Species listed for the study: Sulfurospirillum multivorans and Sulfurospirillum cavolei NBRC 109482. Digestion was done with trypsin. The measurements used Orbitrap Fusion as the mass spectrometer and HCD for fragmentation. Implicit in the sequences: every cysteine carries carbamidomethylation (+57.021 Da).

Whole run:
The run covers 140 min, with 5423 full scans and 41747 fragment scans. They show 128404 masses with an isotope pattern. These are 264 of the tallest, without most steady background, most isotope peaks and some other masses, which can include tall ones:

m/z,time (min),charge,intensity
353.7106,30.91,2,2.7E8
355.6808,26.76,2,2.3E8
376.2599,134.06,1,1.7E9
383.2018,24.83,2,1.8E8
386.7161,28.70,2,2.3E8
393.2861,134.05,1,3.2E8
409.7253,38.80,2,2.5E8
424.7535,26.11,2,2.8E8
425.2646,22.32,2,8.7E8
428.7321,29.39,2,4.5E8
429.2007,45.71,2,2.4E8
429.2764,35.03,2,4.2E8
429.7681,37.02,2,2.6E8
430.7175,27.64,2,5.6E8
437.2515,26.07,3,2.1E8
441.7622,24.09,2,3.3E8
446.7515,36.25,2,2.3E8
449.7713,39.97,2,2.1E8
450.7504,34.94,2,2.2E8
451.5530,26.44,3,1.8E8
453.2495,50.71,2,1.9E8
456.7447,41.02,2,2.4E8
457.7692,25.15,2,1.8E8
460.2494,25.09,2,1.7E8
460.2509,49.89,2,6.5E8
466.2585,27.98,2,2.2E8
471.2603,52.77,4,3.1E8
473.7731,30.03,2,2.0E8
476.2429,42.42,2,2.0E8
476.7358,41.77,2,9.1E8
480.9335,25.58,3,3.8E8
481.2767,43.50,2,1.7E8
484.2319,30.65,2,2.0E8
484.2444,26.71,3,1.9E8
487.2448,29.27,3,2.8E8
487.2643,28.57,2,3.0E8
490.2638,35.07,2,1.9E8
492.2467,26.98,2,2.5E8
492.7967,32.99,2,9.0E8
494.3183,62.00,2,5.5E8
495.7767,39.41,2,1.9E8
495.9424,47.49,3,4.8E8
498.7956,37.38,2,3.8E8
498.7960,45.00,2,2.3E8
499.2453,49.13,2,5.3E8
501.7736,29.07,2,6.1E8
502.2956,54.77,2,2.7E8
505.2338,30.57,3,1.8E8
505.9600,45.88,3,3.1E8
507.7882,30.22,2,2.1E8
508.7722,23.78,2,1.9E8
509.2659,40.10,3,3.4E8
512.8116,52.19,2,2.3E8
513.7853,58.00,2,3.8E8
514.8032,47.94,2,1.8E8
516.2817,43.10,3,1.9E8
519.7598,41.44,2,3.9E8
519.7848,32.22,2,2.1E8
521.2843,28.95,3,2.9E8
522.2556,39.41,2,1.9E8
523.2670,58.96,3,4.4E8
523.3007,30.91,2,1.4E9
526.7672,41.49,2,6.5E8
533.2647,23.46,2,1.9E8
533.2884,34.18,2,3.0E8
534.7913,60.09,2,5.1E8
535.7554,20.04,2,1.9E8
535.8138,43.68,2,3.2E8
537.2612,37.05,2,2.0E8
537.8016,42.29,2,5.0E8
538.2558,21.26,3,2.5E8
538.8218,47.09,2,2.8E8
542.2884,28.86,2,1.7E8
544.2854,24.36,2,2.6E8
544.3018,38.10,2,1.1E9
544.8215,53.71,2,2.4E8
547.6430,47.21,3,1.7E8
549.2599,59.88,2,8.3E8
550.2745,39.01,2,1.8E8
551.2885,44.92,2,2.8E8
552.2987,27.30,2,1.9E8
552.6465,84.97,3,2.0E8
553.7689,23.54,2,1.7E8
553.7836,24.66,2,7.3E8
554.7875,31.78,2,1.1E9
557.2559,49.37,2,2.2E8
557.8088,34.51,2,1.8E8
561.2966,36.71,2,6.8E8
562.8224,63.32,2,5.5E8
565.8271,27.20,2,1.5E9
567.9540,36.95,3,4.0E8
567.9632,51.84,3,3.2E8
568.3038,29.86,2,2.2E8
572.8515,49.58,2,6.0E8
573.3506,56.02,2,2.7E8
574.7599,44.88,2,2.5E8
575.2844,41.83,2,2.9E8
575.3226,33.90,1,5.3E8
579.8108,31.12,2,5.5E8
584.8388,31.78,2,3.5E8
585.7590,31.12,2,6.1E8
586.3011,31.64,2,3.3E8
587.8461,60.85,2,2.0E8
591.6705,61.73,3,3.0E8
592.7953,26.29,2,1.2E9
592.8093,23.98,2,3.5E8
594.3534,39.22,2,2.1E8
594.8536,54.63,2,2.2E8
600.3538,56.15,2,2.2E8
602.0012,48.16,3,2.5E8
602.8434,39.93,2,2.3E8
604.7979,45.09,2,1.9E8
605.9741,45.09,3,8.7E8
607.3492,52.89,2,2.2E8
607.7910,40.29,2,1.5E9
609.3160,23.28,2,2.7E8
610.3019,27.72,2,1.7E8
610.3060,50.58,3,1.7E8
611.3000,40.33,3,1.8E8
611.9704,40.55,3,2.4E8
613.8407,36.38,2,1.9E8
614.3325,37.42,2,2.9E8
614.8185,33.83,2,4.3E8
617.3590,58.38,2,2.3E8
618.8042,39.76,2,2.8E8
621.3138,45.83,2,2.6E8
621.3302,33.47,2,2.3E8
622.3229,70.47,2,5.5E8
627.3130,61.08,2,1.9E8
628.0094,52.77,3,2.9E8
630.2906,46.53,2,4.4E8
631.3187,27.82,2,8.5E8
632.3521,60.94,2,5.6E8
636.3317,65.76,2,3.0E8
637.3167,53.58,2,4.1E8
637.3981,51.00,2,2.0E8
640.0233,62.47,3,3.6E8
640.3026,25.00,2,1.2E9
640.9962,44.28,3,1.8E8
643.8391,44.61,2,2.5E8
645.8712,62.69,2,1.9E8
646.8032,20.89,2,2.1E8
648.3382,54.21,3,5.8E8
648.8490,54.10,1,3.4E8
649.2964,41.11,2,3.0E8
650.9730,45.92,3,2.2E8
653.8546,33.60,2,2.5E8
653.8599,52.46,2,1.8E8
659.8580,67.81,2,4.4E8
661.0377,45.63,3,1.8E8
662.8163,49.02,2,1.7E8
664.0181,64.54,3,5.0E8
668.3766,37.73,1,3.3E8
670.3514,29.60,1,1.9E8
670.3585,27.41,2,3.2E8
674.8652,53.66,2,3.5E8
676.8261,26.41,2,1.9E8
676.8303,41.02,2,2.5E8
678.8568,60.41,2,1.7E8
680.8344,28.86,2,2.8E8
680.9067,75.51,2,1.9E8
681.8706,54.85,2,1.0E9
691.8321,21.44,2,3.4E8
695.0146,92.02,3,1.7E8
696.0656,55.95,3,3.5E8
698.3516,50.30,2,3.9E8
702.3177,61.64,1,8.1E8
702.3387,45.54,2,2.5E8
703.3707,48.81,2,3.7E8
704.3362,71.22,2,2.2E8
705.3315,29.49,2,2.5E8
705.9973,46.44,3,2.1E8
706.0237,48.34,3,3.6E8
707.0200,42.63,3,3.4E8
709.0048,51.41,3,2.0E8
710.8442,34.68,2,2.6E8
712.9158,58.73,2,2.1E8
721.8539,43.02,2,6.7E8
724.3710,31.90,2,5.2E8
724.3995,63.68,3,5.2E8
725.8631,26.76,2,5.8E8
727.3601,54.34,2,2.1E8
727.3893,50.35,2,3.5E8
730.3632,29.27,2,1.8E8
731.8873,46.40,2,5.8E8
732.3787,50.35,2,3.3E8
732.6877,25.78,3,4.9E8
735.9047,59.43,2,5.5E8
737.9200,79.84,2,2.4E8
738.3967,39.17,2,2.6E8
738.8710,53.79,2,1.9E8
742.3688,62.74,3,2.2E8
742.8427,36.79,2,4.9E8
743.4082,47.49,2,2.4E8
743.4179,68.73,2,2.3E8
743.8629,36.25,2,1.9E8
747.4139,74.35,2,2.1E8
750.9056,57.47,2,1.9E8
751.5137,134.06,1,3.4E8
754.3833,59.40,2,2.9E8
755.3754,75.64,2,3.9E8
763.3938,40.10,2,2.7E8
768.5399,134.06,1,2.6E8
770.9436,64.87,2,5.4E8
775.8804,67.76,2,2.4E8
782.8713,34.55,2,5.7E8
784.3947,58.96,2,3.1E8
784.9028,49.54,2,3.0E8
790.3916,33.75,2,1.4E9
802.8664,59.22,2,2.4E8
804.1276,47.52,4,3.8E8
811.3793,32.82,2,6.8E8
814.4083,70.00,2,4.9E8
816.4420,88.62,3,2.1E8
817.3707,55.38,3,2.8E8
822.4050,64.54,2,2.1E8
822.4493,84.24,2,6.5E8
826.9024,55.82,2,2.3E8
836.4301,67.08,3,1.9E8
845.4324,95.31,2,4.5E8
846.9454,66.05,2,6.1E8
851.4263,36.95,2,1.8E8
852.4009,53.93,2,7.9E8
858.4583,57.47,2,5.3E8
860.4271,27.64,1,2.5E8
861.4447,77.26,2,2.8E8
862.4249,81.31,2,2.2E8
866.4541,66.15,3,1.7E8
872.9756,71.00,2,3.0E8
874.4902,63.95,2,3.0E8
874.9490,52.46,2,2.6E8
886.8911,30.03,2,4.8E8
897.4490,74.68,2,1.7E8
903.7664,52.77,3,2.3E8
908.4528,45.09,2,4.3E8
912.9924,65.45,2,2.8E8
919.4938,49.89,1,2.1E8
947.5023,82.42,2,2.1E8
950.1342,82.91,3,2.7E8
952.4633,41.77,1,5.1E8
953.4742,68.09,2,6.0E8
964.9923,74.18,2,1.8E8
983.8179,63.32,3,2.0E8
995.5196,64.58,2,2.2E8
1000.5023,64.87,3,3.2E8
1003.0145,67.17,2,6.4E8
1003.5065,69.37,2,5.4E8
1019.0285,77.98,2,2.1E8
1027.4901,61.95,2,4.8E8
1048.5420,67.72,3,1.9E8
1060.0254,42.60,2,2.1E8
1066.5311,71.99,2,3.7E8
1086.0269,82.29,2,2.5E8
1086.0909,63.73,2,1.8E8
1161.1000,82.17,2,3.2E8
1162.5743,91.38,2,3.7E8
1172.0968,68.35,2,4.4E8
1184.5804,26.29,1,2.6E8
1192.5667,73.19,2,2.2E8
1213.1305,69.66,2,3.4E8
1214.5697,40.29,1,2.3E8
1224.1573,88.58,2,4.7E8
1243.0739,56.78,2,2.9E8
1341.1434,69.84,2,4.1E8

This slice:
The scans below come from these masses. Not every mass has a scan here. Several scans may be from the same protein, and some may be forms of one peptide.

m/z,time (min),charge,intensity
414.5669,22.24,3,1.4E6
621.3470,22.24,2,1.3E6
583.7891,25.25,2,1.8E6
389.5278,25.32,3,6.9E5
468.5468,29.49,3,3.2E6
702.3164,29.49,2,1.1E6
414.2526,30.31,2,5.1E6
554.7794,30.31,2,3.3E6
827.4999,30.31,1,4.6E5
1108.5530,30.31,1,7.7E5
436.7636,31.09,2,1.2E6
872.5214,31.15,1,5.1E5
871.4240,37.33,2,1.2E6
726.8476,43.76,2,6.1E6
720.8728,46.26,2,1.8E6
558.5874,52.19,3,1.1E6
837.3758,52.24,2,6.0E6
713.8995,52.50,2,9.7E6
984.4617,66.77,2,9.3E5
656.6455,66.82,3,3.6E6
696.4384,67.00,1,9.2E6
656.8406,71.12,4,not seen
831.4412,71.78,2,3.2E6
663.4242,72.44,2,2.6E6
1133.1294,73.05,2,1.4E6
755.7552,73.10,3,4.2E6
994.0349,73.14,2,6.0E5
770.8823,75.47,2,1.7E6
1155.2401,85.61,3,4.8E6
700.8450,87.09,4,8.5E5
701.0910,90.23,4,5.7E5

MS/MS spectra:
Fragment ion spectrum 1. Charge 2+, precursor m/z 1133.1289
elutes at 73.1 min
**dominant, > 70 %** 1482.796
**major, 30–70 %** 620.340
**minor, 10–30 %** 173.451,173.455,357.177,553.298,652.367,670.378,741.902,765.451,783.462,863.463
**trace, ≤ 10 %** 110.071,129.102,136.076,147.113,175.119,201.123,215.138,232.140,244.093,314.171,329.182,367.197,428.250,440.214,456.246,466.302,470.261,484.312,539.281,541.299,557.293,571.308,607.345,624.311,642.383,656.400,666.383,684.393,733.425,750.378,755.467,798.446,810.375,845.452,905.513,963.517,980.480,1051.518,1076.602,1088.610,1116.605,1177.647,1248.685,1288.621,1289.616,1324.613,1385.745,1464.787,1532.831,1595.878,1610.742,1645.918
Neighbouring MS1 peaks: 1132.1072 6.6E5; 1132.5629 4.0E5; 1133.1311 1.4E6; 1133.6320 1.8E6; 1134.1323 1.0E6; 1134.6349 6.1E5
Peptide: GEGIVTLIPHATLTELPGVGYK
Reliability: high
Runners-up: none
Identified fragments: 1482.80 (y14+) | 620.34 (y6+) | 652.37 (b7-H2O+) | 670.38 (b7+) | 783.46 (b8+) | 765.45 (b8-H2O+) | 741.90 (y14++) | 357.18 (b4+) | 1595.88 (y15+) | 557.29 (b6+) | 1645.92 (b16+) | 1177.65 (y11+) | 129.10 (y1-H2O+) | 733.43 (y7+) | 367.20 (y3+) | 428.25 (a5+) | 1248.69 (y12+) | 147.11 (y1+) | 329.18 (a4+) | 755.47 (a8+) | 136.08 (imm(Y)) | 642.38 (a7+) | 963.52 (y9+) | 539.28 (b6-H2O+) | 1385.75 (y13+) | 244.09 (b3+) | 456.25 (b5+) | 1076.60 (y10+) | 798.45 (y15++) | 905.51 (y17++) | 1088.61 (b11+) | 1464.79 (y14-H2O+) | 215.14 (int. TL) | 201.12 (int. VT) | 110.07 (imm(H)) | 1532.83 (b15+)

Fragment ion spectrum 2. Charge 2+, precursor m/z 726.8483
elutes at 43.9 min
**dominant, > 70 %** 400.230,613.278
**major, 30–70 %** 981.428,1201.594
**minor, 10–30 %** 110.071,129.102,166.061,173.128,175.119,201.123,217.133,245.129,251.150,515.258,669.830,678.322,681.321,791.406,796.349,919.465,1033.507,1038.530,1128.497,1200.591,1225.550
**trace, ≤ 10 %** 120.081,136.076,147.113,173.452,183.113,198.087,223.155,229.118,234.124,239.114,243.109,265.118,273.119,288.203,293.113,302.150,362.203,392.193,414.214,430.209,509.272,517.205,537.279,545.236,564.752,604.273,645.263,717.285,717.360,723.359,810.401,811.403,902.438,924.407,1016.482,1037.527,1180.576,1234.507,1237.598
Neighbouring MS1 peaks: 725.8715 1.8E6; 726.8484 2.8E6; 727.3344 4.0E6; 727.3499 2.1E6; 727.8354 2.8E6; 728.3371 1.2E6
Peptide: GSAGFNQLYDPQR
Reliability: high
Runners-up: none
Identified fragments: 400.23 (y3+) | 678.32 (y5+) | 791.41 (y6+) | 1033.51 (y8+) | 515.26 (y4+) | 919.47 (y7+) | 175.12 (y1+) | 120.08 (imm(F)) | 136.08 (imm(Y)) | 198.09 (b3-H2O+) | 1237.60 (y10+) | 273.12 (b4+) | 902.44 (y7-NH3+) | 645.26 (b7-NH3+) | 517.21 (b6-NH3+) | 1016.48 (y8-NH3+) | 1180.58 (y9+)
Probable co-eluting peptide: EVPFGQDGDFSQK (2+), giving 147.11 (y1+) | 229.12 (b2+) | 362.20 (y3+) | 509.27 (y4+) | 681.32 (y6+) | 796.35 (y7+) | 924.41 (y8+) | 981.43 (y9+) | 1128.50 (y10+) | 1225.55 (y11+)

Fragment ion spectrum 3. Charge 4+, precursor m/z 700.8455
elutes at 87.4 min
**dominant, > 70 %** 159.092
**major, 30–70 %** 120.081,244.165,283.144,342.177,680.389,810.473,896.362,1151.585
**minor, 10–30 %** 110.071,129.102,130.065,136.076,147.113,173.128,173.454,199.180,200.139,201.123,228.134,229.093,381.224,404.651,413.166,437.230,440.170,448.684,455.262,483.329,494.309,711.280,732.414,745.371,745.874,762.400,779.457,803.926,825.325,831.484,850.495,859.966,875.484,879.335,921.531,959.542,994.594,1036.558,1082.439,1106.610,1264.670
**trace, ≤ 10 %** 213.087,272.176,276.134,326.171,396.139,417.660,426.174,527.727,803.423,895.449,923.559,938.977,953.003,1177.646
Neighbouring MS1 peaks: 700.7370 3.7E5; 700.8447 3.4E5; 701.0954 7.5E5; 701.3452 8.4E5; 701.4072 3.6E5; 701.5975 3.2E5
Peptide: SNSHNGNNAWLNNLLDDAAVWIHPK
Reliability: high
Runners-up: none
Identified fragments: 159.09 (imm(W)) | 896.36 (b9+) | 680.39 (y5+) | 1151.59 (y10+) | 244.17 (y2+) | 342.18 (int. LNN) | 129.10 (y1-H2O+) | 381.22 (y3+) | 1264.67 (y11+) | 779.46 (y6+) | 850.50 (y7+) | 229.09 (int. NN) | 825.33 (b8+) | 228.13 (int. LN) | 147.11 (y1+) | 200.14 (int. LN-CO) | 413.17 (b8++) | 494.31 (y4+) | 448.68 (b9++) | 859.97 (y15++) | 921.53 (y8+) | 1036.56 (y9+) | 879.34 (b9-NH3+) | 711.28 (b7+) | 404.65 (b8-NH3++) | 110.07 (imm(H)) | 1082.44 (b10+) | 803.93 (y14++ 13C) | 440.17 (b9-NH3++) | 437.23 (int. WIH) | 455.26 (int. LNNL) | 426.17 (b4+) | 803.42 (y14++) | 953.00 (y16++)

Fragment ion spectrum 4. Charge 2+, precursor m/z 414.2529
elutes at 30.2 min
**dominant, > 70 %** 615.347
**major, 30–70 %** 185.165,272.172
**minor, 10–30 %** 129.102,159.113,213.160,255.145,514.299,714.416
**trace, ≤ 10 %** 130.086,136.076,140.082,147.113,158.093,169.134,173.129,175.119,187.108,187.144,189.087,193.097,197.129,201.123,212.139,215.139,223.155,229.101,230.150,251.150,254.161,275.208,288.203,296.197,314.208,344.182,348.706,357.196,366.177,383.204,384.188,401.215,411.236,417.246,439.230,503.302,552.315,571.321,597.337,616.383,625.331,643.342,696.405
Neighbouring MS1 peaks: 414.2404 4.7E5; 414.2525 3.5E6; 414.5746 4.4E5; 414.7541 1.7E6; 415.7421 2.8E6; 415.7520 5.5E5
Peptide: LVTLEPR
Reliability: high
Runners-up: none
Identified fragments: 615.35 (y5+) | 185.17 (a2+) | 272.17 (y2+) | 255.15 (y2-NH3+) | 213.16 (b2+) | 514.30 (y4+) | 714.42 (y6+) | 187.14 (int. TL-CO) | 401.22 (y3+) | 175.12 (y1+) | 215.14 (int. TL) | 696.41 (y6-H2O+) | 348.71 (y6-H2O++) | 296.20 (b3-H2O+) | 197.13 (int. TL-H2O) | 201.12 (int. VT) | 597.34 (y5-H2O+) | 158.09 (y1-NH3+) | 314.21 (b3+) | 383.20 (y3-H2O+) | 173.13 (int. VT-CO) | 384.19 (y3-NH3+) | 254.16 (y2-H2O+) | 344.18 (int. TLE)

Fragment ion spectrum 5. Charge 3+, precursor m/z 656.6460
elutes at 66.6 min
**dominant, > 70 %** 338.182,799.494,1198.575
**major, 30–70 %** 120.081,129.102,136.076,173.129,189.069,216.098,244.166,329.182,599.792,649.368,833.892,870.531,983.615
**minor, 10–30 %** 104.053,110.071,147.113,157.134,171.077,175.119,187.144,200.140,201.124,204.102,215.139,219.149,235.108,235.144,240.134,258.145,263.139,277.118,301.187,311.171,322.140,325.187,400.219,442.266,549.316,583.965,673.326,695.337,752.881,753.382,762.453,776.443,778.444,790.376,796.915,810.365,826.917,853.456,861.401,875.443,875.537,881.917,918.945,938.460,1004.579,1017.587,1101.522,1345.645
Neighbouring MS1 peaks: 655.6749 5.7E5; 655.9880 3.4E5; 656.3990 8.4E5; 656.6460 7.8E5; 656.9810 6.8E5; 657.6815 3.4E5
Peptide: MGLSAYFPYKDIEDYR
Reliability: high
Runners-up: none
Identified fragments: 338.18 (y2+) | 1198.58 (y9+) | 136.08 (imm(Y)) | 120.08 (imm(F)) | 189.07 (b2+) | 599.79 (y9++) | 833.89 (y13++) | 918.95 (y15++) | 810.37 (y6+) | 673.33 (y10++) | 175.12 (y1+) | 322.14 (int. SAY) | 104.05 (imm(M)) | 695.34 (y5+) | 938.46 (y7+) | 881.92 (y14-NH3++) | 1345.65 (y10+) | 258.15 (int. GLS) | 790.38 (y12++) | 240.13 (int. GLS-H2O) | 1101.52 (y8+)
Probable co-eluting peptide: SGALLAPVTLLEK (2+), giving 147.11 (y1+) | 216.10 (b3+) | 329.18 (b4+) | 442.27 (b5+) | 799.49 (y7+) | 870.53 (y8+) | 983.62 (y9+)

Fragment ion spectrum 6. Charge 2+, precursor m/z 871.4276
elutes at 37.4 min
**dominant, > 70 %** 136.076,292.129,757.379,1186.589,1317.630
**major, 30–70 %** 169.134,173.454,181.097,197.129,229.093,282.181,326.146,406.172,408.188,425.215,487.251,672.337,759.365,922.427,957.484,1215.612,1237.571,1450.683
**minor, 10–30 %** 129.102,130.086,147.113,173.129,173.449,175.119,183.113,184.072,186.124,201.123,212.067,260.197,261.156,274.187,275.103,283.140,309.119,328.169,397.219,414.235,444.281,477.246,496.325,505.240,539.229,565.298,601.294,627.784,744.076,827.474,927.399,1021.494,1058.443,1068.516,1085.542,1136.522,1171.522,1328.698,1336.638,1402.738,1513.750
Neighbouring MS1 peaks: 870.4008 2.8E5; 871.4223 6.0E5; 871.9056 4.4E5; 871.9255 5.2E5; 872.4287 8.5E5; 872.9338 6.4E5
Peptide: NNPVMTQSNMEHVIK
Reliability: fairly high
Runners-up: none
Identified fragments: 757.38 (y13++) | 1317.63 (y11+) | 1186.59 (y10+) | 229.09 (b2+) | 326.15 (b3+) | 957.48 (y8+) | 425.22 (b4+) | 408.19 (b4-NH3+) | 129.10 (y1-H2O+) | 1085.54 (y9+) | 1513.75 (y13+) | 147.11 (y1+) | 397.22 (a4+) | 260.20 (y2+) | 309.12 (b3-NH3+) | 496.33 (y4+) | 212.07 (b2-NH3+) | 328.17 (int. PVM) | 1068.52 (y9-NH3+) | 130.09 (y1-NH3+) | 539.23 (b5-NH3+)
Probable co-eluting peptide: YQNVTDVYGTNPENK (2+), giving 261.16 (y2+) | 292.13 (b2+) | 406.17 (b3+) | 487.25 (y4+) | 505.24 (b4+) | 601.29 (y5+) | 759.37 (y7+) | 922.43 (y8+) | 1021.49 (y9+) | 1136.52 (y10+) | 1237.57 (y11+) | 1336.64 (y12+) | 1450.68 (y13+)

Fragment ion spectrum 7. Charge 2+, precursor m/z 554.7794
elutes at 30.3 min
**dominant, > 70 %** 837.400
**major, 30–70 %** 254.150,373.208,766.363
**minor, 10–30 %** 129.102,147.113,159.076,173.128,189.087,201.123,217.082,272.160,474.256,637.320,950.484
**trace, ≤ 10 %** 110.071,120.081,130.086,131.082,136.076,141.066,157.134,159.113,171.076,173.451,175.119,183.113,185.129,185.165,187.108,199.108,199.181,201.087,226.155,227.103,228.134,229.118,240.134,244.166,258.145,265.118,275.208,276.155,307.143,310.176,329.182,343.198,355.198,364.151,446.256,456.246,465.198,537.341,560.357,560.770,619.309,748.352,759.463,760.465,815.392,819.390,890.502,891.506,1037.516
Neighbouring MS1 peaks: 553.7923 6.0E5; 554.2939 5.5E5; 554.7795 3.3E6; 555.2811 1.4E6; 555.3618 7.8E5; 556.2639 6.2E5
Peptide: ASIAEYTPEK
Reliability: high
Runners-up: none
Identified fragments: 837.40 (y7+) | 373.21 (y3+) | 766.36 (y6+) | 254.15 (b3-H2O+) | 637.32 (y5+) | 129.10 (y1-H2O+) | 147.11 (y1+) | 201.12 (int. SI) | 474.26 (y4+) | 173.13 (int. SI-CO) | 950.48 (y8+) | 159.08 (b2+) | 272.16 (b3+) | 136.08 (imm(Y)) | 185.13 (int. IA) | 131.08 (a2+) | 157.13 (int. IA-CO) | 130.09 (y1-NH3+) | 227.10 (int. PE) | 748.35 (y6-H2O+) | 819.39 (y7-H2O+) | 201.09 (int. AE) | 343.20 (b4+) | 355.20 (y3-H2O+) | 258.15 (y2-H2O+) | 244.17 (a3+) | 619.31 (y5-H2O+) | 1037.52 (y9+) | 465.20 (int. AEYT) | 364.15 (int. AEY) | 199.11 (int. TP) | 265.12 (int. YT) | 276.16 (y2+) | 456.25 (y4-H2O+) | 183.11 (int. SI-H2O) | 815.39 (b8-H2O+) | 141.07 (b2-H2O+)

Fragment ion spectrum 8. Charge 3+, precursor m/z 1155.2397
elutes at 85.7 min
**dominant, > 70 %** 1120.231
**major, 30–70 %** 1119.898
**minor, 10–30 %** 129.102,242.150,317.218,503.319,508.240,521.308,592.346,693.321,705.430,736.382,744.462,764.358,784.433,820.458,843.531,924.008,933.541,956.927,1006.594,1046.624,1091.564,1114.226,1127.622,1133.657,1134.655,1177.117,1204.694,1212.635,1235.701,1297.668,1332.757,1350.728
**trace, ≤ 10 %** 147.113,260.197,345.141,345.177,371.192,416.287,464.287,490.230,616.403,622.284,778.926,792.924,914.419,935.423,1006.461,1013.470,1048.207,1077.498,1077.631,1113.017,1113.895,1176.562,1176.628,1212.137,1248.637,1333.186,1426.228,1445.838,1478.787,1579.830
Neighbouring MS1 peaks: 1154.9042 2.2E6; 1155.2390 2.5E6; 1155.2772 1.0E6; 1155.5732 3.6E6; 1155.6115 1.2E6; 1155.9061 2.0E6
Peptide: unidentified
A peptide near this m/z would explain some peaks: LQEVTGRPFVTAGDLVEATQDTGAYVQISGVLK (3+), giving 147.11 (y1+) | 242.15 (b2+) | 260.20 (y2+) | 371.19 (b3+) | 416.29 (y4+) | 503.32 (y5+) | 616.40 (y6+) | 744.46 (y7+) | 784.43 (b7+) | 843.53 (y8+) | 1006.59 (y9+) | 1077.63 (y10+) | 1127.62 (b10+) | 1134.66 (y11+) | 1235.70 (y12+) | 1350.73 (y13+) | 1478.79 (y14+) | 1579.83 (y15+)

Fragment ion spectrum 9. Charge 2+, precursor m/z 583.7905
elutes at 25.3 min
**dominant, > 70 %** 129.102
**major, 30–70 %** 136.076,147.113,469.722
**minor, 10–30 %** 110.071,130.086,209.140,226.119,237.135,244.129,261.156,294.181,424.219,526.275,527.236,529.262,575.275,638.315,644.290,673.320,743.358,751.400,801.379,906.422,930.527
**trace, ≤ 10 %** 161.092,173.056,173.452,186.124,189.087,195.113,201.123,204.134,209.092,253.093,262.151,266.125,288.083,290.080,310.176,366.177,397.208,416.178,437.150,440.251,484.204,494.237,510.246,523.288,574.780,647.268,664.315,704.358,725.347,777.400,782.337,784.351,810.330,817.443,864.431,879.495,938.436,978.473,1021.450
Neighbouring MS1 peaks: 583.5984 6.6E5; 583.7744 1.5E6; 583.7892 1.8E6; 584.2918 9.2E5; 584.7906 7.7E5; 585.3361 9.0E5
Peptide: N[+0.9840]GDKIDVYNK
Reliability: high
Runners-up: none
Identified fragments: 129.10 (y1-H2O+) | 147.11 (y1+) | 136.08 (imm(Y)) | 261.16 (y2+) | 130.09 (y1-NH3+) | 743.36 (b7+) | 638.32 (y5+) | 751.40 (y6+) | 575.28 (prec-NH3++) | 529.26 (b5+) | 644.29 (b6+) | 244.13 (y2-NH3+) | 526.28 (y9++) | 424.22 (y3+) | 906.42 (b8+) | 523.29 (y4+) | 440.25 (y7++) | 416.18 (b4+) | 574.78 (prec-H2O++) | 288.08 (b3+) | 173.06 (b2+) | 725.35 (b7-H2O+) | 879.50 (y7+)

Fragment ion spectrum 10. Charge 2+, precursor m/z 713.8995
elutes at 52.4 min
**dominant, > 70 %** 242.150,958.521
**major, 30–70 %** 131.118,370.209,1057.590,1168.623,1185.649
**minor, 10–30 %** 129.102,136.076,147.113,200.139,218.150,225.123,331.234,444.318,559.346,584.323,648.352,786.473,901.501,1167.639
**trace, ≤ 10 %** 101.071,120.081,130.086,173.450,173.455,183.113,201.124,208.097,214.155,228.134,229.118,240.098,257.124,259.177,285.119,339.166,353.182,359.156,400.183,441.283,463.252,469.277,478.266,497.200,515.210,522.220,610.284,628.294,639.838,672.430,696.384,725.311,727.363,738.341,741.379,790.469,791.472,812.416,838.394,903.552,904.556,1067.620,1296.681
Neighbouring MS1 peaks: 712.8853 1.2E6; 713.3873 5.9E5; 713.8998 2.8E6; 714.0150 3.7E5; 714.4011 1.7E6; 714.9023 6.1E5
Peptide: LQQVGDNIDLLAK
Reliability: high
Runners-up: none
Identified fragments: 958.52 (y9+) | 242.15 (b2+) | 1057.59 (y10+) | 370.21 (b3+) | 1168.62 (y11-NH3+) | 1185.65 (y11+) | 129.10 (y1-H2O+) | 225.12 (b2-NH3+) | 584.32 (y11-H2O++) | 559.35 (y5+) | 218.15 (y2+) | 444.32 (y4+) | 786.47 (y7+) | 648.35 (y12-H2O++) | 200.14 (y2-H2O+) | 147.11 (y1+) | 331.23 (y3+) | 1167.64 (y11-H2O+) | 901.50 (y8+) | 228.13 (int. QV) | 353.18 (b3-NH3+) | 257.12 (int. QQ) | 672.43 (y6+) | 469.28 (b4+) | 1296.68 (y12-NH3+) | 130.09 (y1-NH3+) | 214.16 (a2+) | 441.28 (a4+) | 229.12 (int. ID) | 400.18 (int. QVGD) | 201.12 (y2-NH3+) | 101.07 (imm(Q)) | 738.34 (b7-NH3+)

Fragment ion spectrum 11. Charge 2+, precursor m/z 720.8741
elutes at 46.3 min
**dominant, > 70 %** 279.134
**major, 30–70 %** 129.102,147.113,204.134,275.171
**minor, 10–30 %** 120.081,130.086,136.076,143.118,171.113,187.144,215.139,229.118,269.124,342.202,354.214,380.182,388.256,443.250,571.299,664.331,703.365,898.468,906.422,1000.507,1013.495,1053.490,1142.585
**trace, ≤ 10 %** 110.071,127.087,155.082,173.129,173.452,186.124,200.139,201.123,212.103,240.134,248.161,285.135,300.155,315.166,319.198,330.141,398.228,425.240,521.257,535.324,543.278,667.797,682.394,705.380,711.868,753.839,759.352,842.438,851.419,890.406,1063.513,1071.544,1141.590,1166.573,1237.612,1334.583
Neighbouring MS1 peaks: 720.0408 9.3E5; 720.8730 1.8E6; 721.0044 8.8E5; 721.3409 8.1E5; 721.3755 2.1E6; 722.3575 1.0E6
Peptide: IGEKDSEFFLAGK
Reliability: high
Runners-up: none
Identified fragments: 129.10 (y1-H2O+) | 204.13 (y2+) | 275.17 (y3+) | 147.11 (y1+) | 1013.50 (y9+) | 664.33 (y12++) | 143.12 (a2+) | 120.08 (imm(F)) | 171.11 (b2+) | 1053.49 (b9+) | 380.18 (b7++) | 898.47 (y8+) | 571.30 (y10++) | 388.26 (y4+) | 130.09 (y1-NH3+) | 1142.59 (y10+ 13C) | 906.42 (b8+) | 186.12 (y2-H2O+) | 1141.59 (y10+) | 535.32 (y5+) | 682.39 (y6+) | 300.16 (b3+) | 1166.57 (b10+) | 1237.61 (b11+) | 543.28 (b5+) | 759.35 (b7+) | 315.17 (int. GEK) | 711.87 (prec-H2O++)

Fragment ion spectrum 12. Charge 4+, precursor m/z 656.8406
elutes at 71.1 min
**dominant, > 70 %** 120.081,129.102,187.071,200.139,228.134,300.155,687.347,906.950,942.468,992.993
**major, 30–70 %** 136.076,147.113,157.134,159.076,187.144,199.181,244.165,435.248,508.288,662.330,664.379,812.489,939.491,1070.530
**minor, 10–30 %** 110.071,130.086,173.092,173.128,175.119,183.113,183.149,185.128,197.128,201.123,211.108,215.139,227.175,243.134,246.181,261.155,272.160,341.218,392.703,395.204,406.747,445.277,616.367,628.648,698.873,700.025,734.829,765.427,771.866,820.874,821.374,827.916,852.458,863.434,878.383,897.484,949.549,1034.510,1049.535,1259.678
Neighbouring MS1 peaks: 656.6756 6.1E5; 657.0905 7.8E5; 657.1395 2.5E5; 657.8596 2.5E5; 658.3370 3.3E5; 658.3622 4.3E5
Peptide: DAILNLTASAEEHYFHPVAEAVVK
Reliability: high
Runners-up: none
Identified fragments: 992.99 (y18++) | 228.13 (int. LN) | 300.16 (b3+) | 129.10 (y1-H2O+) | 942.47 (y17++) | 200.14 (int. LN-CO) | 120.08 (imm(F)) | 906.95 (y16++) | 187.07 (b2+) | 812.49 (y8+) | 159.08 (a2+) | 147.11 (y1+) | 136.08 (imm(Y)) | 199.18 (int. IL-CO) | 157.13 (int. AI-CO) | 662.33 (y18+++) | 187.14 (int. LT-CO) | 1049.54 (y19++) | 110.07 (imm(H)) | 246.18 (y2+) | 173.13 (y3++) | 863.43 (y15++) | 185.13 (int. AI) | 341.22 (int. ILN) | 227.18 (int. IL) | 215.14 (int. LT) | 272.16 (a3+) | 698.87 (y12++) | 130.09 (y1-NH3+) | 406.75 (y8++) | 827.92 (y14++) | 700.03 (y19+++) | 173.09 (int. TA) | 616.37 (y6+) | 949.55 (y9+) | 197.13 (int. PV) | 1259.68 (y11+) | 628.65 (y17+++)

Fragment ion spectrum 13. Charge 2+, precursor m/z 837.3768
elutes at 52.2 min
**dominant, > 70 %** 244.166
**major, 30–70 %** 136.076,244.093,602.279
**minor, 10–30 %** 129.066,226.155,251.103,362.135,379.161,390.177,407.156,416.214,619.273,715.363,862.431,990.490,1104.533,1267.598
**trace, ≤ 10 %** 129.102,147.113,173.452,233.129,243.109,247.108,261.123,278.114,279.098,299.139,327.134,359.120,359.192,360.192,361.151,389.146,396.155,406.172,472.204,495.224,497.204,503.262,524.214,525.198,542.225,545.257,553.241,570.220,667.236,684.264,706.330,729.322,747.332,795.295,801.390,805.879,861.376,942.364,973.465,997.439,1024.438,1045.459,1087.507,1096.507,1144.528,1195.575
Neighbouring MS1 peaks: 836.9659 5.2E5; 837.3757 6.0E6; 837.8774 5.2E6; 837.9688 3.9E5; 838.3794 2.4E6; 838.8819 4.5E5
Peptide: GADYYNQFIGEGDPK
Reliability: high
Runners-up: none
Identified fragments: 244.17 (y2+) | 602.28 (y6+) | 136.08 (imm(Y)) | 244.09 (b3+) | 862.43 (y8+) | 1104.53 (y10+) | 715.36 (y7+) | 379.16 (a4+) | 251.10 (int. DY-CO) | 416.21 (y4+) | 1267.60 (y11+) | 407.16 (b4+) | 129.07 (b2+) | 226.16 (y2-H2O+) | 390.18 (int. NQF) | 990.49 (y9+) | 299.14 (int. YY-CO) | 129.10 (y1-H2O+) | 243.11 (int. NQ) | 795.30 (b7-NH3+) | 542.23 (a5+) | 147.11 (y1+) | 570.22 (b5+) | 359.12 (int. GEGD) | 667.24 (b6-NH3+) | 279.10 (int. DY) | 973.47 (y9-NH3+) | 503.26 (int. NQFI) | 327.13 (int. YY) | 545.26 (y5+) | 406.17 (int. YNQ) | 1087.51 (y10-NH3+) | 553.24 (int. YNQF) | 278.11 (int. YN) | 684.26 (b6+) | 942.36 (b8-NH3+) | 389.15 (b4-H2O+) | 359.19 (y3+)

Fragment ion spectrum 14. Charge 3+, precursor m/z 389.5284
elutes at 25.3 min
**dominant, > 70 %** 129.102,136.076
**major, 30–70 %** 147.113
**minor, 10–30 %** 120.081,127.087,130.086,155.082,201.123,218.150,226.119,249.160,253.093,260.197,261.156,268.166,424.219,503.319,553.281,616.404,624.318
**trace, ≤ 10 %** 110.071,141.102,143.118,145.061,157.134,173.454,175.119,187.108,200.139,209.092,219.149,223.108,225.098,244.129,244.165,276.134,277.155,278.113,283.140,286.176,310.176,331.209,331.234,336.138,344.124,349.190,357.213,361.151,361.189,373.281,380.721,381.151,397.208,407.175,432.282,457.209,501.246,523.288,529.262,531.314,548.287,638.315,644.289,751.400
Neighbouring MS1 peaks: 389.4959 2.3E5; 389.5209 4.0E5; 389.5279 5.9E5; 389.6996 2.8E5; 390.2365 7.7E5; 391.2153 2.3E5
Same neutral mass as scan 9, in a different charge state and at about the same time. The peaks in common include scan 9's b5+, b6+, y1+, y2+, y3+, y4+, y5+ and y6+.
Peptide: N[+0.9840]GDKIDVYNK
Reliability: high
Runners-up: none
Identified fragments: 136.08 (imm(Y)) | 129.10 (y1-H2O+) | 147.11 (y1+) | 130.09 (y1-NH3+) | 261.16 (y2+) | 424.22 (y3+) | 244.13 (y2-NH3+) | 638.32 (y5+) | 529.26 (b5+) | 357.21 (int. DKI) | 644.29 (b6+) | 751.40 (y6+) | 523.29 (y4+) | 145.06 (a2+)

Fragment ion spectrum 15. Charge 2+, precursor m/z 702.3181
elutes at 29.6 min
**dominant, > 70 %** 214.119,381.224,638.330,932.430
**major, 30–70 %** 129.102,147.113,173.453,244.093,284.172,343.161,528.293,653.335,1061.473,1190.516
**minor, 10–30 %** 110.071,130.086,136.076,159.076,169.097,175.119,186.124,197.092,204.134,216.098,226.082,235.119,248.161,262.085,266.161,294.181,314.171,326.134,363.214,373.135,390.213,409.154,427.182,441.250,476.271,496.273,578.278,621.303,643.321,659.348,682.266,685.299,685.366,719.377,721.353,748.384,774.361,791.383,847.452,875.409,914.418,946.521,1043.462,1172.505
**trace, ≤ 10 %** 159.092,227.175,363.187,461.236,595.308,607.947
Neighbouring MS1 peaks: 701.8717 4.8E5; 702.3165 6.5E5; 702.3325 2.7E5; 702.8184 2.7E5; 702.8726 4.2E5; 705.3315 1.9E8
Peptide: VNEEGTMDFPHK
Reliability: high
Runners-up: none
Identified fragments: 381.22 (y3+) | 932.43 (y8+) | 214.12 (b2+) | 129.10 (y1-H2O+) | 1061.47 (y9+) | 147.11 (y1+) | 528.29 (y4+) | 1190.52 (y10+) | 284.17 (y2+) | 343.16 (b3+) | 244.09 (int. NE) | 197.09 (b2-NH3+) | 774.36 (y6+) | 235.12 (int. PH) | 643.32 (y5+) | 130.09 (y1-NH3+) | 875.41 (y7+) | 110.07 (imm(H)) | 1043.46 (y9-H2O+) | 216.10 (int. NE-CO) | 326.13 (b3-NH3+) | 373.14 (int. NEE) | 186.12 (a2+) | 363.21 (y3-H2O+) | 1172.51 (y10-H2O+) | 226.08 (int. NE-H2O) | 914.42 (y8-H2O+) | 266.16 (y2-H2O+)
Probable co-eluting peptide: TGTAQVVGISQTDK (2+), giving 159.08 (b2+) | 363.19 (y3+) | 578.28 (y5+) | 748.38 (y7+) | 847.45 (y8+) | 946.52 (y9+)

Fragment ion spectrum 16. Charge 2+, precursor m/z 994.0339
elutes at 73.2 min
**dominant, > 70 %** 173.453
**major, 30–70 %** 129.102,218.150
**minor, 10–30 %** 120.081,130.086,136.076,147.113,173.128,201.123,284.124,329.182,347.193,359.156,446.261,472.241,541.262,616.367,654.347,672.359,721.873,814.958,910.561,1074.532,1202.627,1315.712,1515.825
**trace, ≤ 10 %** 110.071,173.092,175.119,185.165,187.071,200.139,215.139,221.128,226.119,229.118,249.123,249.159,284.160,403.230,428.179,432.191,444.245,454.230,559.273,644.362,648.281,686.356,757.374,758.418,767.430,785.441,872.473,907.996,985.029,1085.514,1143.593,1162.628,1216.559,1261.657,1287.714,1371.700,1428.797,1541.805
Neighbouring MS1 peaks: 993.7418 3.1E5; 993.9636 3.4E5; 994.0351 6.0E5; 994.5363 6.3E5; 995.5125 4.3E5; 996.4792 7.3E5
Peptide: ATADISLLKDDIDAVVEAK
Reliability: high
Runners-up: none
Identified fragments: 129.10 (y1-H2O+) | 218.15 (y2+) | 1202.63 (y11+) | 1074.53 (y10+) | 359.16 (b4+) | 147.11 (y1+) | 541.26 (b6-H2O+) | 1315.71 (y12+) | 201.12 (y2-NH3+) | 446.26 (y4+) | 329.18 (y3-H2O+) | 616.37 (y6+) | 347.19 (y3+) | 1515.83 (y14+) | 654.35 (b7-H2O+) | 814.96 (y15++) | 672.36 (b7+) | 130.09 (y1-NH3+) | 721.87 (b14++) | 472.24 (b5+) | 173.09 (b2+) | 226.12 (b3-H2O+) | 229.12 (int. DI) | 200.14 (y2-H2O+) | 559.27 (b6+) | 1143.59 (b11+) | 785.44 (b8+) | 444.25 (a5+) | 1428.80 (y13+) | 1541.81 (b15+) | 985.03 (prec-H2O++) | 686.36 (b13++) | 454.23 (b5-H2O+) | 1371.70 (b13+) | 758.42 (y14++) | 872.47 (y16++) | 644.36 (a7+) | 767.43 (b8-H2O+) | 908.00 (y17++) | 187.07 (int. AD)

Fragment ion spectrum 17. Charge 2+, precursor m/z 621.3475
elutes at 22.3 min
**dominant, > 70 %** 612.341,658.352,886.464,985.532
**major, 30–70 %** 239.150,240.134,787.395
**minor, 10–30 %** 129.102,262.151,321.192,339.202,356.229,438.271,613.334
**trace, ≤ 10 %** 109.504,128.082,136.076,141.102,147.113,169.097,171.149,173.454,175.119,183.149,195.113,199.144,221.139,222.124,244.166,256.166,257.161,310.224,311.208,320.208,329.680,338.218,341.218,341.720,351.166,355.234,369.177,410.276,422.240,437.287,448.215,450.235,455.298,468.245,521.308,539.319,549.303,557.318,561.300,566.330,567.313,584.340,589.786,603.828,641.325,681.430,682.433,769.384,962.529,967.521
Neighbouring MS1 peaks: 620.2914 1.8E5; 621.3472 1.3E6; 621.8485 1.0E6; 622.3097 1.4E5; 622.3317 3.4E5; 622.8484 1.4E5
Peptide: QKVVEPIGESR
Reliability: high
Runners-up: none
Identified fragments: 658.35 (y6+) | 612.34 (prec-H2O++) | 985.53 (y9+) | 886.46 (y8+) | 787.40 (y7+) | 239.15 (b2-H2O+) | 240.13 (b2-NH3+) | 339.20 (b3-NH3+) | 356.23 (b3+) | 262.15 (y2+) | 438.27 (b4-NH3+) | 566.33 (b5-H2O+) | 338.22 (b3-H2O+) | 567.31 (b5-NH3+) | 448.22 (y4+) | 557.32 (y10++) | 257.16 (b2+) | 769.38 (y7-H2O+) | 175.12 (y1+) | 437.29 (b4-H2O+) | 962.53 (b9-H2O+) | 641.33 (y6-NH3+) | 584.34 (b5+) | 561.30 (y5+) | 455.30 (b4+) | 199.14 (int. VV) | 329.68 (y6++) | 967.52 (y9-H2O+) | 171.15 (int. VV-CO)

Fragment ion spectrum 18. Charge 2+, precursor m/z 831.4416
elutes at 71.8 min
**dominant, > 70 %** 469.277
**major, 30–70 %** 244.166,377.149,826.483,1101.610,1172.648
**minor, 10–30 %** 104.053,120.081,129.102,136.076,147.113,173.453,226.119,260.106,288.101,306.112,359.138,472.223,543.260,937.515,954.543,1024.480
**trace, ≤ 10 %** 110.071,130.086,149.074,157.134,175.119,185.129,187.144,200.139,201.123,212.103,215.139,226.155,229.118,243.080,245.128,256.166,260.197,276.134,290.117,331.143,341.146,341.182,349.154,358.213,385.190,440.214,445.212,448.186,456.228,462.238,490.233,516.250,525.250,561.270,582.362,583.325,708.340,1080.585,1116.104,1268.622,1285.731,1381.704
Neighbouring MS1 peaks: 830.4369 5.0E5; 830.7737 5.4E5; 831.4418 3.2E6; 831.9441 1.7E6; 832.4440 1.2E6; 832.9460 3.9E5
Peptide: SSMALAFQPFIPQPK
Reliability: high
Runners-up: none
Identified fragments: 469.28 (y4+) | 826.48 (y7+) | 244.17 (y2+) | 1172.65 (y10+) | 377.15 (b4+) | 1101.61 (y9+) | 288.10 (b3-H2O+) | 306.11 (b3+) | 226.12 (int. QP) | 129.10 (y1-H2O+) | 937.52 (y8-NH3+) | 120.08 (imm(F)) | 543.26 (b6-H2O+) | 359.14 (b4-H2O+) | 104.05 (imm(M)) | 147.11 (y1+) | 954.54 (y8+) | 472.22 (b5-H2O+) | 490.23 (b5+) | 561.27 (b6+) | 1285.73 (y11+) | 358.21 (int. PFI) | 245.13 (int. PF) | 582.36 (y5+) | 185.13 (int. AL) | 256.17 (int. ALA) | 226.16 (y2-H2O+) | 583.33 (int. PFIPQ) | 157.13 (int. AL-CO) | 462.24 (a5+) | 708.34 (b7+) | 276.13 (int. FQ) | 290.12 (int. SMA) | 349.15 (a4+) | 130.09 (y1-NH3+)

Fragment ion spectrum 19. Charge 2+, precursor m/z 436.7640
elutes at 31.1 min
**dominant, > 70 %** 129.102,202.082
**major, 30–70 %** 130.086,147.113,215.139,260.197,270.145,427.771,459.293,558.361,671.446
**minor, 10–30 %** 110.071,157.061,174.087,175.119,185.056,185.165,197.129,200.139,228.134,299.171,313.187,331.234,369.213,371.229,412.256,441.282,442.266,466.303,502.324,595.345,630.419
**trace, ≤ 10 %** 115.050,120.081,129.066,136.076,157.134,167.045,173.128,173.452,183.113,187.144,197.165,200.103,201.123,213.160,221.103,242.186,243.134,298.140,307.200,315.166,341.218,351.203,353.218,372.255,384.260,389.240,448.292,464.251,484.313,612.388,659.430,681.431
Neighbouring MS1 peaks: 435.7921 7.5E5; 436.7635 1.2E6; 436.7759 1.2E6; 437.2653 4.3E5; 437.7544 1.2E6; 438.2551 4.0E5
Peptide: SNIVQALK
Reliability: high
Runners-up: none
Identified fragments: 129.10 (y1-H2O+) | 202.08 (b2+) | 558.36 (y5+) | 147.11 (y1+) | 260.20 (y2+) | 671.45 (y6+) | 459.29 (y4+) | 130.09 (y1-NH3+) | 442.27 (y4-NH3+) | 331.23 (y3+) | 299.17 (int. VQA) | 185.06 (b2-NH3+) | 441.28 (y4-H2O+) | 228.13 (int. NI) | 412.26 (int. IVQA) | 185.17 (int. IV-CO) | 200.14 (int. NI-CO) | 313.19 (int. QAL) | 174.09 (a2+) | 341.22 (int. IVQ) | 315.17 (b3+) | 242.19 (y2-H2O+) | 200.10 (int. QA) | 213.16 (int. IV) | 298.14 (b3-NH3+)
Probable co-eluting peptide: EIKLELK (2+), giving 243.13 (b2+) | 371.23 (b3+) | 389.24 (y3+) | 484.31 (b4+) | 502.32 (y4+) | 630.42 (y5+)

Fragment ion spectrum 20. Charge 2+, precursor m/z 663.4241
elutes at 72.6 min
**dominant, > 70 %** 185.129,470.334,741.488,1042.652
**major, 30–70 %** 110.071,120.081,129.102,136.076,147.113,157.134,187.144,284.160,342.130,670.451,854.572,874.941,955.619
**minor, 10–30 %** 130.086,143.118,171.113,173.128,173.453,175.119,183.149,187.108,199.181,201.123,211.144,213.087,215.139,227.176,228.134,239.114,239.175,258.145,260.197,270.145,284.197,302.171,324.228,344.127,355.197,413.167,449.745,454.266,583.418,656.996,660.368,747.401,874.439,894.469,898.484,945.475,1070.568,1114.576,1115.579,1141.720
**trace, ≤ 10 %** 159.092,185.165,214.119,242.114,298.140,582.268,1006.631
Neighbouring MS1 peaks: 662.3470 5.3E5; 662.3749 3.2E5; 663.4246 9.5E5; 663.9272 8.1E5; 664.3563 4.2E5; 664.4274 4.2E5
Peptide: LAVSTLASLPLLK
Reliability: high
Runners-up: none
Identified fragments: 470.33 (y4+) | 185.13 (b2+) | 741.49 (y7+) | 1042.65 (y10+) | 129.10 (y1-H2O+) | 157.13 (a2+) | 854.57 (y8+) | 670.45 (y6+) | 147.11 (y1+) | 284.16 (int. STL-H2O) | 955.62 (y9+) | 284.20 (b3+) | 1141.72 (y11+) | 130.09 (y1-NH3+) | 302.17 (int. STL) | 260.20 (y2+) | 258.15 (int. AVS) | 324.23 (int. LPL) | 583.42 (y5+) | 454.27 (b5-H2O+)

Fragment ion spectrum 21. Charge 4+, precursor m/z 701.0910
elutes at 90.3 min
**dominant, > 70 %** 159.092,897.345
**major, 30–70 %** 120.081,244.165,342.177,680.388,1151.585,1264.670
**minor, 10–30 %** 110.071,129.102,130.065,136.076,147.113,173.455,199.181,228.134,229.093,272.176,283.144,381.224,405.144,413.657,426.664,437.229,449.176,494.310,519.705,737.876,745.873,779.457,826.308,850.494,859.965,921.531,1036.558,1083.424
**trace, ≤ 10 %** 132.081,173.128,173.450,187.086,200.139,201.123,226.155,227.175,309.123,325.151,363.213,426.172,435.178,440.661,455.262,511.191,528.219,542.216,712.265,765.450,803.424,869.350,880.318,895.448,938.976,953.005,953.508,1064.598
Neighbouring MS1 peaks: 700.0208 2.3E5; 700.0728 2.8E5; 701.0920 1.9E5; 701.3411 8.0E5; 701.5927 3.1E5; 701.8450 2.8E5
Relative to scan 3, the neutral mass is about 0.98 Da heavier. Recurring here: that scan's y7+, y8+, y9+, y10+, y11+, y14++, y15++ and y16++. Moved by the same mass, divided by the ion's charge: scan 3's b7+ to 712.27, b8+ to 826.31, b8++ to 413.66, b9+ to 897.35, b9++ to 449.18.
Peptide: SNSHN[+0.9840]GNNAWLNNLLDDAAVWIHPK
Reliability: medium
Runners-up: SNSHNGN[+0.9840]NAWLNNLLDDAAVWIHPK (very low)
The peaks do not settle the modification site.
Identified fragments under the best match: 159.09 (imm(W)) | 897.35 (b9+) | 680.39 (y5+) | 1151.59 (y10+) | 244.17 (y2+) | 1264.67 (y11+) | 342.18 (int. LNN) | 381.22 (y3+) | 826.31 (b8+) | 229.09 (int. NN) | 779.46 (y6+) | 850.49 (y7+) | 129.10 (y1-H2O+) | 1083.42 (b10+) | 228.13 (int. LN) | 405.14 (b8-NH3++) | 413.66 (b8++) | 1036.56 (y9+) | 859.97 (y15++) | 437.23 (int. WIH) | 494.31 (y4+) | 921.53 (y8+) | 199.18 (int. LL-CO) | 449.18 (b9++) | 110.07 (imm(H)) | 147.11 (y1+) | 455.26 (int. LNNL) | 542.22 (b10++) | 712.27 (b7+) | 880.32 (b9-NH3+) | 803.42 (y14++) | 953.51 (y16++ 13C) | 200.14 (int. LN-CO) | 440.66 (b9-NH3++) | 869.35 (a9+) | 226.16 (y2-H2O+) | 953.01 (y16++) | 227.18 (int. LL) | 363.21 (y3-H2O+) | 426.17 (b4+)

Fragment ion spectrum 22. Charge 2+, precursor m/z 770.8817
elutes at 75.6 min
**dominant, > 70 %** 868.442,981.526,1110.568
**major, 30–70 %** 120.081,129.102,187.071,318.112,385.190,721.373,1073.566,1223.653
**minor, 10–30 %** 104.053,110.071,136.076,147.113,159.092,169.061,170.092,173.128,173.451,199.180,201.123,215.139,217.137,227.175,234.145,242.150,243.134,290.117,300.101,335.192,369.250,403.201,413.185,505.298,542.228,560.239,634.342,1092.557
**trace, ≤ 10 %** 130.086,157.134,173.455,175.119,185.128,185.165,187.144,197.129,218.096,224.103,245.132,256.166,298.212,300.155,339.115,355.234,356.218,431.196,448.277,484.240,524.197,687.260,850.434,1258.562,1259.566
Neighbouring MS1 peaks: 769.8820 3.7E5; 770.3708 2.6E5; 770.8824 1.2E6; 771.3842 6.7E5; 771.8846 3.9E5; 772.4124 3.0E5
Peptide: EGMIELFSEGLTSK
Reliability: high
Runners-up: none
Identified fragments: 1110.57 (y10+) | 868.44 (y8+) | 981.53 (y9+) | 318.11 (b3+) | 721.37 (y7+) | 187.07 (b2+) | 129.10 (y1-H2O+) | 120.08 (imm(F)) | 1223.65 (y11+) | 505.30 (y5+) | 335.19 (y3+) | 243.13 (int. IE) | 413.19 (b4-H2O+) | 542.23 (b5-H2O+) | 300.10 (b3-H2O+) | 147.11 (y1+) | 634.34 (y6+) | 217.14 (int. MI-CO) | 1092.56 (y10-H2O+) | 104.05 (imm(M)) | 234.15 (y2+) | 560.24 (b5+) | 215.14 (int. LT) | 290.12 (a3+) | 403.20 (a4+) | 169.06 (b2-H2O+) | 431.20 (b4+) | 130.09 (y1-NH3+) | 448.28 (y4+) | 300.16 (int. EGL) | 850.43 (y8-H2O+) | 187.14 (int. LT-CO) | 197.13 (int. LT-H2O) | 356.22 (int. IEL) | 245.13 (int. MI)

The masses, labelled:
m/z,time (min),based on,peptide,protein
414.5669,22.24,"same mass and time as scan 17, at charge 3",QKVVEPIGESR,psrA
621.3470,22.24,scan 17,QKVVEPIGESR,psrA
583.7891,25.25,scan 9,N[+0.9840]GDKIDVYNK,psrA
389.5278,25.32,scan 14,N[+0.9840]GDKIDVYNK,psrA
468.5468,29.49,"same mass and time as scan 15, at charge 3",VNEEGTMDFPHK,psrA
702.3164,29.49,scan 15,VNEEGTMDFPHK,psrA
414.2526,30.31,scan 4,LVTLEPR,psrA
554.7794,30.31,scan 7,ASIAEYTPEK,psrA
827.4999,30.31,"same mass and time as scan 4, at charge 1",LVTLEPR,psrA
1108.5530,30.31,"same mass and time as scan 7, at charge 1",ASIAEYTPEK,psrA
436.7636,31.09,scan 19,SNIVQALK,P-type Zn(2+) transporter (A0AA86AQK7)
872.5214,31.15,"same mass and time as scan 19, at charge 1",SNIVQALK,P-type Zn(2+) transporter (A0AA86AQK7)
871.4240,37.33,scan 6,NNPVMTQSNMEHVIK,psrA
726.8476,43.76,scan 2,GSAGFNQLYDPQR,psrA
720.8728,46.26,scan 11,IGEKDSEFFLAGK,psrA
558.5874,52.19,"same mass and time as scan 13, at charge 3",GADYYNQFIGEGDPK,psrA
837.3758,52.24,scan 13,GADYYNQFIGEGDPK,psrA
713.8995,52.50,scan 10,LQQVGDNIDLLAK,psrA
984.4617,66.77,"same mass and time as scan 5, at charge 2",MGLSAYFPYKDIEDYR,psrA
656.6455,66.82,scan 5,MGLSAYFPYKDIEDYR,psrA
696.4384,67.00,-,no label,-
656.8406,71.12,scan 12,DAILNLTASAEEHYFHPVAEAVVK,P-type Zn(2+) transporter (A0AA86AQK7)
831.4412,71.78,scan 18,SSMALAFQPFIPQPK,P-type Zn(2+) transporter (A0AA86AQK7)
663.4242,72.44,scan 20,LAVSTLASLPLLK,P-type Zn(2+) transporter (A0AA86AQK7)
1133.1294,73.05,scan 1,GEGIVTLIPHATLTELPGVGYK,psrA
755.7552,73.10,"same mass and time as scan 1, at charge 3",GEGIVTLIPHATLTELPGVGYK,psrA
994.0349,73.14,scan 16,ATADISLLKDDIDAVVEAK,P-type Zn(2+) transporter (A0AA86AQK7)
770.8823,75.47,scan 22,EGMIELFSEGLTSK,P-type Zn(2+) transporter (A0AA86AQK7)
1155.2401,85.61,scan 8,no label,-
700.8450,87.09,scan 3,SNSHNGNNAWLNNLLDDAAVWIHPK,psrA
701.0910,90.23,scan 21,SNSHN[+0.9840]GNNAWLNNLLDDAAVWIHPK (site uncertain),psrA

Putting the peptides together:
- Scans 1, 2, 3, 4, 5, 6, 7, 9, 10, 11, 13, 14, 15, 17 and 21: 13 peptides of Polysulfide reductase, subunit A (psrA, A0AA86AJK7). These scans cover residues 89-101, 232-238, 291-300, 368-382, 405-439, 448-462, 515-525, 538-566, 601-612, 653-677 and 686-695 of its 763 residues.
- Scans 12, 16, 18, 19, 20 and 22: 6 peptides of P-type Zn(2+) transporter (SMUL_2748, A0AA86AQK7). These scans cover residues 101-115, 118-144, 416-439, 575-582 and 619-637 of its 699 residues.